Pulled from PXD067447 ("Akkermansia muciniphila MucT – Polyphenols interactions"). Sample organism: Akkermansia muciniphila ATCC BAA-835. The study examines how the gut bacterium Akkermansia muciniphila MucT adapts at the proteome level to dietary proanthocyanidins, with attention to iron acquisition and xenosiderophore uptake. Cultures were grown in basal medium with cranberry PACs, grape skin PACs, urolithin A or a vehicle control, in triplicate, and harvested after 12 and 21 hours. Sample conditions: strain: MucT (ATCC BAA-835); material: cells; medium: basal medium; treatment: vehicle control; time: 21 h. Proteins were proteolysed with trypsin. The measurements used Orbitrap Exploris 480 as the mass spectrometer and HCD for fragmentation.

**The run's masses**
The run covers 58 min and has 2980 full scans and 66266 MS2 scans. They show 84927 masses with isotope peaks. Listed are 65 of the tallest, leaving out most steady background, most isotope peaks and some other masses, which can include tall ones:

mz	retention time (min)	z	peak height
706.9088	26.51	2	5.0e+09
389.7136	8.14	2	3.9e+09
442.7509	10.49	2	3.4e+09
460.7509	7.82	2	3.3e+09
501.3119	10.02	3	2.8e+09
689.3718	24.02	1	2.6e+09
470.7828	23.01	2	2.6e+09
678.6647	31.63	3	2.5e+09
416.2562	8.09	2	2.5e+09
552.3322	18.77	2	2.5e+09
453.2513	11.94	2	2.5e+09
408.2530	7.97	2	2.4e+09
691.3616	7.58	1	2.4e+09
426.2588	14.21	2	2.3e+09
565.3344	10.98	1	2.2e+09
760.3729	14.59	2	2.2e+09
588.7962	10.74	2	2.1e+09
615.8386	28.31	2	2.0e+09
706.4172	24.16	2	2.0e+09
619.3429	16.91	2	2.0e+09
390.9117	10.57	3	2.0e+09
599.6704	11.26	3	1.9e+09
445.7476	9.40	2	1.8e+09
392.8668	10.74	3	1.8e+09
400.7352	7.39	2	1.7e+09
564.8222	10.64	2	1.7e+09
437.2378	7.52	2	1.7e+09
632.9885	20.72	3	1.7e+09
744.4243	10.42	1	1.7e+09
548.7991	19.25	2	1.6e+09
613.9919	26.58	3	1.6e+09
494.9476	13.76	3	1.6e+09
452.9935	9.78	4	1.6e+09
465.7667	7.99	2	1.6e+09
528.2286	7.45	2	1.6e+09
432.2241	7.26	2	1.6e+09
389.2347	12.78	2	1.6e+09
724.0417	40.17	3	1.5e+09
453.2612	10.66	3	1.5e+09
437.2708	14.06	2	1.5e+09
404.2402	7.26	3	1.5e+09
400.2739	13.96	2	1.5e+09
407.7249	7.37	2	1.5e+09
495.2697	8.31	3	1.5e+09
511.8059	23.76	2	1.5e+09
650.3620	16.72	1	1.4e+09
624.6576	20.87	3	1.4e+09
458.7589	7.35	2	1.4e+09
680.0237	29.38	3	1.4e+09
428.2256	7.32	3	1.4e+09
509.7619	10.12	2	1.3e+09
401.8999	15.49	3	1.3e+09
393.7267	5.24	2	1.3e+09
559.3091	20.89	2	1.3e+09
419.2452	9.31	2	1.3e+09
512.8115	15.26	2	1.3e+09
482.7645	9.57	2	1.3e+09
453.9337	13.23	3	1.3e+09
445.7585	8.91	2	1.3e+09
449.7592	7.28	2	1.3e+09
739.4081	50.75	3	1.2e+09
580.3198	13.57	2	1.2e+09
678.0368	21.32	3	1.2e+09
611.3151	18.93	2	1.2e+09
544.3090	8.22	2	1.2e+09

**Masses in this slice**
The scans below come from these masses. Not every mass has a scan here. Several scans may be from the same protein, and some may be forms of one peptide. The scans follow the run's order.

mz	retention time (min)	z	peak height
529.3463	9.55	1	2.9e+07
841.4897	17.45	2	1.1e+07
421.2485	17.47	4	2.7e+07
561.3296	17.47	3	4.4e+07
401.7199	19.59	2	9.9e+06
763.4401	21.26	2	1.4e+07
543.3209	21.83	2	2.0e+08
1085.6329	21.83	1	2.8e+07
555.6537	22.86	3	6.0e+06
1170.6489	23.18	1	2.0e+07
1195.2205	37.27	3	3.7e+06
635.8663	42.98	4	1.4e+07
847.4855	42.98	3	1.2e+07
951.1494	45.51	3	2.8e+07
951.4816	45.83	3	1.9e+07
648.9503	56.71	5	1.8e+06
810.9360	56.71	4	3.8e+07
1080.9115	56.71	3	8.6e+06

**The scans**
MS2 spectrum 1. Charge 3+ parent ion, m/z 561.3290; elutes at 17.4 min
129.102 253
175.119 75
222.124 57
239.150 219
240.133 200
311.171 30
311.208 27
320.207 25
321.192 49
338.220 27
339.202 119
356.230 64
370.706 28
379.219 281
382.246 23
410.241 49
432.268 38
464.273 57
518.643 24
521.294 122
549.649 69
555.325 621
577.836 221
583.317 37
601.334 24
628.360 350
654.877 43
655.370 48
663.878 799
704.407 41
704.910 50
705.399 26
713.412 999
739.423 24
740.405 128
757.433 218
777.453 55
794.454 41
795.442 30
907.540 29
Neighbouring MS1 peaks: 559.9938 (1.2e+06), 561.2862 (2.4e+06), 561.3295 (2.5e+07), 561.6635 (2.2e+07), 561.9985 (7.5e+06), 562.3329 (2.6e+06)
Assignment: QKVATLNGIPVETRR [99%]
Source protein: Transketolase (Amuc_0530, B2UNZ8)
Fragment matches: 175.119: y1; 239.150: b2-H2O; 240.133: b2-NH3; 338.220: b3-H2O; 339.202: b3-NH3; 356.230: b3; 370.706: y6-NH3++; 379.219: y6++; 410.241: b4-NH3; 432.268: y3; 464.273: y8++; 518.643: y14+++; 521.294: y9++; 555.325: parent-H2O+++; 577.836: y10++; 583.317: internal PVETR; 628.360: y11++; 654.877: y12-H2O++; 655.370: y12-NH3++; 663.878: y12++; 704.407: y13-H2O++; 704.910: y13-H2O++ M+1; 713.412: y13++; 739.423: y6-H2O; 740.405: y6-NH3; 757.433: y6; 777.453: y14++; 794.454: b8-H2O; 795.442: b8-NH3; 907.540: b9-H2O

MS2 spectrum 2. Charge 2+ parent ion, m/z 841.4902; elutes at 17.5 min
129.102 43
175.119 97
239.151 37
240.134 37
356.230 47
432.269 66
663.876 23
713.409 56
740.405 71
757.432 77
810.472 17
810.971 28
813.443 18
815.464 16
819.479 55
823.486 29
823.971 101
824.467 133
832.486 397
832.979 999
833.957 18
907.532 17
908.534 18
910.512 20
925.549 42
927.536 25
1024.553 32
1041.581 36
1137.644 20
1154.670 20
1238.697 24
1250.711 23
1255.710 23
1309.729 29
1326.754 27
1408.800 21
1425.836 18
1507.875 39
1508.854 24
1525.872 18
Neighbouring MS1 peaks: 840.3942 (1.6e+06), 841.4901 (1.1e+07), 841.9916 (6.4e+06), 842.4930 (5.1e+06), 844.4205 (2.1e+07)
The same neutral mass as scan 1, in a different charge state and at about the same time. Recurring here: scan 1's b3, y1, y3, y6, y12++ and y13++.
Assignment: QKVATLNGIPVETRR [99%]
Source protein: Transketolase (Amuc_0530, B2UNZ8)
Fragment matches: 175.119: y1; 239.151: b2-H2O; 240.134: b2-NH3; 356.230: b3; 432.269: y3; 663.876: y12++; 713.409: y13++; 740.405: y6-NH3; 757.432: y6; 832.486: parent-H2O++; 832.979: parent-NH3++; 907.532: b9-H2O; 908.534: b9-NH3; 910.512: y8-NH3; 925.549: b9; 927.536: y8; 1024.553: y9-NH3; 1041.581: y9; 1137.644: y10-NH3; 1154.670: y10; 1238.697: y11-NH3; 1250.711: b12; 1255.710: y11; 1309.729: y12-NH3; 1326.754: y12; 1408.800: y13-NH3; 1425.836: y13; 1507.875: b14

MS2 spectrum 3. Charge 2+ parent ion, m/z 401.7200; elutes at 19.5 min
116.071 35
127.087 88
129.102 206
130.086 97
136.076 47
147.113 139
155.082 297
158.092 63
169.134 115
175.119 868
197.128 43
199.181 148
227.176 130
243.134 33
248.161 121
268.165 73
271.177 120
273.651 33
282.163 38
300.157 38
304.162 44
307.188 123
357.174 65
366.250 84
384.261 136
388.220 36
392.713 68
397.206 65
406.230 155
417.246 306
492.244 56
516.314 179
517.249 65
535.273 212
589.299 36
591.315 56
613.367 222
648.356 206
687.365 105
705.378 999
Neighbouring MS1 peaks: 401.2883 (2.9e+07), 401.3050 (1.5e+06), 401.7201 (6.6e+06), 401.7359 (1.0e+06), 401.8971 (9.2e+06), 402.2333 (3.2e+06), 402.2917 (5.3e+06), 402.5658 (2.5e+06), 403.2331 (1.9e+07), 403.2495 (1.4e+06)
Assignment: PGIEGTTK [99%]
Source protein: Transketolase (Amuc_0530, B2UNZ8)
Fragment matches: 127.087: a2; 129.102: y1-H2O; 130.086: y1-NH3; 147.113: y1; 155.082: b2; 243.134: internal IE; 248.161: y2; 268.165: b3; 300.157: internal GIE; 357.174: internal GIEG; 388.220: y4-H2O; 392.713: parent-H2O++; 397.206: b4; 406.230: y4; 535.273: y5; 648.356: y6; 687.365: y7-H2O; 705.378: y7

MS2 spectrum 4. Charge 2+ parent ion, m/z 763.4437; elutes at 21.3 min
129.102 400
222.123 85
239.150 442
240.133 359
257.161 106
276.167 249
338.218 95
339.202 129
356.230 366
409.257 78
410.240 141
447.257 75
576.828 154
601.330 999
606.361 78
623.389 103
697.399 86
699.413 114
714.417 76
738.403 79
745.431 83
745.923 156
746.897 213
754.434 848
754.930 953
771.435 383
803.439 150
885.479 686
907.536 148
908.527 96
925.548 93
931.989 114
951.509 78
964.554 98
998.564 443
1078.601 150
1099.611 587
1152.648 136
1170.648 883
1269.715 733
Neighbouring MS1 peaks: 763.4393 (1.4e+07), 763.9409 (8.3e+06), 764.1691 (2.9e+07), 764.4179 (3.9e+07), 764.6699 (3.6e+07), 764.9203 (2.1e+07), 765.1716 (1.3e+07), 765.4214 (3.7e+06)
Relative to scan 1, the neutral mass is about 156.09 Da lighter. Shared peaks include scan 1's b3. Shifted by that mass, divided by the ion's charge: scan 1's y6 to 601.330 (y5 here), y14++ to 699.413 (y13++ here).
Assignment: QKVATLNGIPVETR [99%]
Source protein: Transketolase (Amuc_0530, B2UNZ8)
Fragment matches: 239.150: b2-H2O; 240.133: b2-NH3; 257.161: b2; 276.167: y2; 338.218: b3-H2O; 339.202: b3-NH3; 356.230: b3; 409.257: b4-H2O; 410.240: b4-NH3; 576.828: y11-H2O++; 601.330: y5; 623.389: b6-H2O; 699.413: y13++; 714.417: y6; 754.434: parent-H2O++; 754.930: parent-NH3++; 771.435: y7; 885.479: y8; 907.536: b9-H2O; 908.527: b9-NH3; 925.548: b9; 998.564: y9; 1099.611: y10; 1152.648: y11-H2O; 1170.648: y11; 1269.715: y12

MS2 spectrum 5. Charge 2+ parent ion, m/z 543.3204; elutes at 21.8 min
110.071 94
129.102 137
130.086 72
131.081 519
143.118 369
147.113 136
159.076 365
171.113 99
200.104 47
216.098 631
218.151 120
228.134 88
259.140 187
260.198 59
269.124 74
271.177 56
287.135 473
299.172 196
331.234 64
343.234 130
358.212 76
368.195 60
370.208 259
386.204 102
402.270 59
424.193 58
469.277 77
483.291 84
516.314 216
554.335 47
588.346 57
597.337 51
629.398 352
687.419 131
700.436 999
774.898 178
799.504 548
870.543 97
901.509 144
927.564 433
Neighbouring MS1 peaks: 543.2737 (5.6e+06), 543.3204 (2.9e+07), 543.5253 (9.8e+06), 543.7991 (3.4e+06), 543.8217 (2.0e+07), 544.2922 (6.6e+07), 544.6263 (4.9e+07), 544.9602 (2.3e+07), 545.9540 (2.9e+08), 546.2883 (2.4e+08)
Assignment: SAGAVAINAIAK [99%]
Source protein: Transketolase (Amuc_0530, B2UNZ8)
Fragment matches: 129.102: y1-H2O; 130.086: y1-NH3; 131.081: a2; 143.118: internal AV-CO; 147.113: y1; 159.076: b2; 171.113: internal AV; 200.104: internal AGA; 216.098: b3; 218.151: y2; 228.134: internal IN; 259.140: a4; 269.124: b4-H2O; 287.135: b4; 299.172: internal AIN; 331.234: y3; 358.212: a5; 368.195: b5-H2O; 370.208: internal AINA; 386.204: b5; 402.270: y4; 516.314: y5; 629.398: y6; 700.436: y7; 799.504: y8; 870.543: y9; 927.564: y10

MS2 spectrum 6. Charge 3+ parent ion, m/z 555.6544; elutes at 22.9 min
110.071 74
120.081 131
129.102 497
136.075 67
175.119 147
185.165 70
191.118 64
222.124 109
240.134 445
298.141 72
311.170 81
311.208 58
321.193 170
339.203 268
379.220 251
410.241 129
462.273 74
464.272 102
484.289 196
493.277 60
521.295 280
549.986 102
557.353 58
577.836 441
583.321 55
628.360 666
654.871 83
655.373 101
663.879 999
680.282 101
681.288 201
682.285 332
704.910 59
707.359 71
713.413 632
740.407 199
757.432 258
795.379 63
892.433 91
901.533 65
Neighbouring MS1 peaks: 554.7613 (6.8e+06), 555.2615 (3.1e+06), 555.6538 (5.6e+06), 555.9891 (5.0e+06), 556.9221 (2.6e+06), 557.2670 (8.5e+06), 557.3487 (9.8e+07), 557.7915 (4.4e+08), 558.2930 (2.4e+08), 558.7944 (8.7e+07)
Against scan 1, this peptide measures about 17.02 Da lighter. Shared peaks include that scan's y6, y6++, y8++, y9++, y10++, y11++, y12++ and y13++. Shifted by that mass: that scan's b3 to 339.203.
Assignment: [Gln->pyro-Glu]-QKVATLNGIPVETRR [99%]
Source protein: Transketolase (Amuc_0530, B2UNZ8)
Fragment matches: 175.119: y1; 222.124: b2-H2O; 240.134: b2; 311.208: a3; 321.193: b3-H2O; 339.203: b3; 379.220: y6++; 410.241: b4; 464.272: y8++; 493.277: b5-H2O; 521.295: y9++; 577.836: y10++; 583.321: internal PVETR; 628.360: y11++; 654.871: y12-H2O++; 655.373: y12-H2O++ M+1; 663.879: y12++; 713.413: y13++; 740.407: y6-NH3; 757.432: y6

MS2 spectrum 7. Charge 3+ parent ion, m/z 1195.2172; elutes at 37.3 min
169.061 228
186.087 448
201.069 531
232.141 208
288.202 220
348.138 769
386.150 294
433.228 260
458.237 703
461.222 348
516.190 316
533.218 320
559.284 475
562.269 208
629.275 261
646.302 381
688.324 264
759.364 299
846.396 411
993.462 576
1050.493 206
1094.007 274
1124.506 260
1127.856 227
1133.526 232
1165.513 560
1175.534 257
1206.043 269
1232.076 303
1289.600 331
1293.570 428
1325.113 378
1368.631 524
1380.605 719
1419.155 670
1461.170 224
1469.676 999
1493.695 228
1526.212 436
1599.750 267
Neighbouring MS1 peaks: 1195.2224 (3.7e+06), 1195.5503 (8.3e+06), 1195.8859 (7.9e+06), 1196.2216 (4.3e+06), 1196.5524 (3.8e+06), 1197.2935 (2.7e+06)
Assignment: ANPCFLTTSADLYSSNKNYLSGAGDFSAETPEGR [99%]
Source protein: Transketolase (Amuc_0530, B2UNZ8)
Fragment matches: 169.061: b2-NH3; 186.087: b2; 201.069: internal PC; 232.141: y2; 348.138: internal PCF; 386.150: b4; 458.237: y4; 461.222: internal PCFL; 516.190: b5-NH3; 533.218: b5; 559.284: y5; 562.269: internal PCFLT; 629.275: b6-NH3; 646.302: b6; 688.324: y6; 759.364: y7; 846.396: y8; 993.462: y9; 1050.493: y20++; 1094.007: y21++; 1133.526: y32+++; 1165.513: y11; 1175.534: y22++; 1232.076: y23++; 1289.600: y24++; 1293.570: y13; 1325.113: y25++; 1368.631: y26++; 1380.605: y14; 1419.155: y27++; 1461.170: y28-NH3++; 1469.676: y28++; 1493.695: y15; 1526.212: y29++; 1599.750: y30++

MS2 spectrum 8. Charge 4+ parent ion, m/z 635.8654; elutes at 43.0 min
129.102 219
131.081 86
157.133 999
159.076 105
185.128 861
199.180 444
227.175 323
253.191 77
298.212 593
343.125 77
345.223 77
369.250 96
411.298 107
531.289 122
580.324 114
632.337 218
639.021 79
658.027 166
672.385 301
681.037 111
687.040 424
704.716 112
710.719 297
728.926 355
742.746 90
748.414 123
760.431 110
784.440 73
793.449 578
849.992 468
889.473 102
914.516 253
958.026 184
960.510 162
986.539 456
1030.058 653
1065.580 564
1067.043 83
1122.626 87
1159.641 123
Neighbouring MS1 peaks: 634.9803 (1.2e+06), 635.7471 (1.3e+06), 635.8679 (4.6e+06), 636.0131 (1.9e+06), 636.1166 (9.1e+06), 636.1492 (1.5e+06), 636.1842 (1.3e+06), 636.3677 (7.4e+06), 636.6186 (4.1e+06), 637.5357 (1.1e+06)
Assignment: AIILASGSELELALKAAEKTGEGIR [99%]
Source protein: Transketolase (Amuc_0530, B2UNZ8)
Fragment matches: 131.081: internal AS-CO; 157.133: a2; 159.076: internal AS; 185.128: b2; 199.180: internal II-CO; 227.175: internal II; 298.212: b3; 345.223: y3; 411.298: b4; 531.289: y5; 580.324: y11++; 632.337: y6; 639.021: y18+++; 658.027: y19+++; 672.385: y13++; 687.040: y20+++; 710.719: y21+++; 728.926: y14++; 748.414: y22+++; 760.431: y7; 784.440: y15-H2O++; 793.449: y15++; 849.992: y16++; 889.473: y8; 914.516: y17++; 958.026: y18++; 960.510: y9; 986.539: y19++; 1030.058: y20++; 1065.580: y21++; 1159.641: y11

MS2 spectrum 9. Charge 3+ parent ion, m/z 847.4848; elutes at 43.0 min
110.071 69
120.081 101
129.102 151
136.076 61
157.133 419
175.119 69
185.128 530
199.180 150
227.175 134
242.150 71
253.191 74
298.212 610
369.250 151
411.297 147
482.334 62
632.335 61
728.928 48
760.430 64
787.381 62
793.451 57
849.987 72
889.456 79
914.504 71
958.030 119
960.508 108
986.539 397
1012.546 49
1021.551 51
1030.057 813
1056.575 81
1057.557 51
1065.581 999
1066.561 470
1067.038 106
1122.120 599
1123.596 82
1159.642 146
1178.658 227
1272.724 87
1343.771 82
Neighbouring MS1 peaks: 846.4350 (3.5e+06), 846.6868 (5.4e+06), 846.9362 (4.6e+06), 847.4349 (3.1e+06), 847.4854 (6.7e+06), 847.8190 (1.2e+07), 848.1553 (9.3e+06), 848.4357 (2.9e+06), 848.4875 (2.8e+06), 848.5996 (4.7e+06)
The same neutral mass as scan 8, at another charge and at about the same time. Shared peaks include that scan's y14++, y15++, y16++, y17++, y18++, y19++, y20++ and y21++.
Assignment: AIILASGSELELALKAAEKTGEGIR [99%]
Source protein: Transketolase (Amuc_0530, B2UNZ8)
Fragment matches: 157.133: a2; 175.119: y1; 185.128: b2; 199.180: internal II-CO; 227.175: internal II; 298.212: b3; 411.297: b4; 482.334: b5; 632.335: y6; 728.928: y14++; 760.430: y7; 793.451: y15++; 849.987: y16++; 914.504: y17++; 958.030: y18++; 960.508: y9; 986.539: y19++; 1021.551: y20-NH3++; 1030.057: y20++; 1056.575: y21-H2O++; 1065.581: y21++; 1122.120: y22++; 1159.642: y11; 1178.658: y23++; 1272.724: y12; 1343.771: y13

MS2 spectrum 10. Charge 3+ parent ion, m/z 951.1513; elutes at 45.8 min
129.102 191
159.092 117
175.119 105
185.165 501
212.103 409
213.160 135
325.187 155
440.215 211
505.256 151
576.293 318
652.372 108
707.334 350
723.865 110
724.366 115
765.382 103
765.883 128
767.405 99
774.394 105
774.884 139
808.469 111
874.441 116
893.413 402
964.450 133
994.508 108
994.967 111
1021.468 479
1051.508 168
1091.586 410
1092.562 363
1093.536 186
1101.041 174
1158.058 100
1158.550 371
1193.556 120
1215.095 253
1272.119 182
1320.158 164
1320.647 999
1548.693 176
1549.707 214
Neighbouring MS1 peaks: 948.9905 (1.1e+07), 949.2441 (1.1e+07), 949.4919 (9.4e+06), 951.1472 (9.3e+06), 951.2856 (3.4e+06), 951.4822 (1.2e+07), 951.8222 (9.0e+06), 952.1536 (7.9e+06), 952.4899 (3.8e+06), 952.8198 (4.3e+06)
Assignment: VIPNLDVIRPADPEETAGAWMAAMQR [90%]
Source protein: Transketolase (Amuc_0530, B2UNZ8)
Fragment matches: 159.092: immonium W; 175.119: y1; 185.165: a2; 213.160: b2; 325.187: internal IPN; 440.215: internal PNLD; 505.256: y4; 576.293: y5; 652.372: b6; 707.334: y6; 893.413: y7; 964.450: y8; 1021.468: y9; 1158.058: y21++; 1193.556: y11; 1548.693: y14; 1549.707: y14 M+1

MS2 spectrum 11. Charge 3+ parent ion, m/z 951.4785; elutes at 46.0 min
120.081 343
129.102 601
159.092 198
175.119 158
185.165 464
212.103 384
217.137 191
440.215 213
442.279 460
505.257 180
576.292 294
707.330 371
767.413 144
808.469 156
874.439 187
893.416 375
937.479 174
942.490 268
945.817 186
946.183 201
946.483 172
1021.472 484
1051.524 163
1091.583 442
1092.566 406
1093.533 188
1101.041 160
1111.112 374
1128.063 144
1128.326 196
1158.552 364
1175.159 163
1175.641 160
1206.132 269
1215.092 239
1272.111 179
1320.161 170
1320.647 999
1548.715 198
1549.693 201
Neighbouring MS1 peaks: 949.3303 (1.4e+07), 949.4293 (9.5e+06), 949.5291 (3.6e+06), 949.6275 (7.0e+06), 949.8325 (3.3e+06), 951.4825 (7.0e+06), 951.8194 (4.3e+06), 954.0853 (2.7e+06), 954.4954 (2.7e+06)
Assignment: no peptide assigned

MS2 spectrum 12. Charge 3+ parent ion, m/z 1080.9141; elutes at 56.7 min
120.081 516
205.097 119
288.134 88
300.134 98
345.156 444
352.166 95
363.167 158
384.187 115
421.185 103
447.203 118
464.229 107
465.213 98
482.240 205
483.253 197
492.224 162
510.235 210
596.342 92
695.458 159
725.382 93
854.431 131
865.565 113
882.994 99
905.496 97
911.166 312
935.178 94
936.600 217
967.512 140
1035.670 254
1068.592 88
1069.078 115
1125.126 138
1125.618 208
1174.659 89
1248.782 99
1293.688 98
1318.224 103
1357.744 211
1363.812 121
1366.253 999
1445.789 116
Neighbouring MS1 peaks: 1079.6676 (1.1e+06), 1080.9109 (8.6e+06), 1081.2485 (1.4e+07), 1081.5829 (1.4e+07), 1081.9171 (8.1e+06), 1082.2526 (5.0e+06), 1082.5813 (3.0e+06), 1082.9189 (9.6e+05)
Assignment: FGFSAPGTQVLEELGMNVDNVVAAVHKVLAK [90%]
Source protein: Transketolase (Amuc_0530, B2UNZ8)
Fragment matches: 120.081: immonium F; 205.097: b2; 352.166: b3; 363.167: internal GFSA; 384.187: internal PGTQ; 421.185: b4-H2O; 482.240: a5; 492.224: b5-H2O; 510.235: b5; 596.342: internal PGTQVL; 695.458: y6; 865.565: y8; 882.994: y17++; 936.600: y9; 1035.670: y10; 1068.592: y20++; 1125.126: y21++; 1125.618: y21++ M+1; 1174.659: y22++; 1248.782: y12; 1357.744: y26-NH3++; 1363.812: y13; 1366.253: y26++

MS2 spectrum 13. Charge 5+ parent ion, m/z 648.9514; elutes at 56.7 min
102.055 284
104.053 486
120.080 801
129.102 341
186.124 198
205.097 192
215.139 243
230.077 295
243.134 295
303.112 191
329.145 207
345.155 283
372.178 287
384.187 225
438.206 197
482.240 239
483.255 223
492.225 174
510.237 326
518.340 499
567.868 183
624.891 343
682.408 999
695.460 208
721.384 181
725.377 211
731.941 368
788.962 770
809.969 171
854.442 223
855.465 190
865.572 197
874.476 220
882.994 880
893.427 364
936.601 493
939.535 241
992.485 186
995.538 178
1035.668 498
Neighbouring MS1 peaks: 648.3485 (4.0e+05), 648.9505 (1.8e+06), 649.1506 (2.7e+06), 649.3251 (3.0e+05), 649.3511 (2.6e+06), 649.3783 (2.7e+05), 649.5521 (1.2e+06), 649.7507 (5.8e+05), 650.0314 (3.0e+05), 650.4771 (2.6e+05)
Same neutral mass as scan 12, in a different charge state and at about the same time. Recurring here: that scan's b2, b5, y6, y8, y9, y10 and y17++.
Assignment: FGFSAPGTQVLEELGMNVDNVVAAVHKVLAK [99%]
Source protein: Transketolase (Amuc_0530, B2UNZ8)
Fragment matches: 102.055: immonium E; 104.053: immonium M; 120.080: immonium F; 129.102: y1-H2O; 205.097: b2; 215.139: internal LE-CO; 230.077: internal DN; 243.134: internal LE; 303.112: internal GMN; 329.145: internal NVD; 372.178: internal LEE; 384.187: internal PGTQ; 482.240: a5; 483.255: internal PGTQV; 492.225: b5-H2O; 510.237: b5; 518.340: y10++; 567.868: y11++; 624.891: y12++; 682.408: y13++; 695.460: y6; 731.941: y14++; 788.962: y15++; 865.572: y8; 874.476: y17-NH3++; 882.994: y17++; 893.427: b9; 936.601: y9; 939.535: y18++; 992.485: b10; 995.538: y19-NH3++; 1035.668: y10

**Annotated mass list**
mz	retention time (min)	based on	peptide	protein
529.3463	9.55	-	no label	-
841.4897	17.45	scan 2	QKVATLNGIPVETRR	Transketolase (B2UNZ8)
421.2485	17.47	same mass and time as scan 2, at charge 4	QKVATLNGIPVETRR	Transketolase (B2UNZ8)
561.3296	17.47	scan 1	QKVATLNGIPVETRR	Transketolase (B2UNZ8)
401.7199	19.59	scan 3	PGIEGTTK	Transketolase (B2UNZ8)
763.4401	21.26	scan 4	QKVATLNGIPVETR	Transketolase (B2UNZ8)
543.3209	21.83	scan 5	SAGAVAINAIAK	Transketolase (B2UNZ8)
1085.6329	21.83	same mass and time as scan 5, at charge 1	SAGAVAINAIAK	Transketolase (B2UNZ8)
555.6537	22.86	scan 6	[Gln->pyro-Glu]-QKVATLNGIPVETRR	Transketolase (B2UNZ8)
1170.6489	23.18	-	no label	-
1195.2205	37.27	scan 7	ANPCFLTTSADLYSSNKNYLSGAGDFSAETPEGR	Transketolase (B2UNZ8)
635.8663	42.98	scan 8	AIILASGSELELALKAAEKTGEGIR	Transketolase (B2UNZ8)
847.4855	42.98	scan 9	AIILASGSELELALKAAEKTGEGIR	Transketolase (B2UNZ8)
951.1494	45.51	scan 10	VIPNLDVIRPADPEETAGAWMAAMQR	Transketolase (B2UNZ8)
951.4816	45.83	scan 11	no label	-
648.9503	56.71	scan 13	FGFSAPGTQVLEELGMNVDNVVAAVHKVLAK	Transketolase (B2UNZ8)
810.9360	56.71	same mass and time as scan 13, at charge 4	FGFSAPGTQVLEELGMNVDNVVAAVHKVLAK	Transketolase (B2UNZ8)
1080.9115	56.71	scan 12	FGFSAPGTQVLEELGMNVDNVVAAVHKVLAK	Transketolase (B2UNZ8)

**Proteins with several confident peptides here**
- Scans 1, 2, 3, 4, 5, 6, 7, 8, 9, 10, 12 and 13: 8 peptides of Transketolase (Amuc_0530, B2UNZ8). These scans cover residues 264-271, 371-416, 497-522, 534-548, 567-591 and 647-677 of its 677 residues.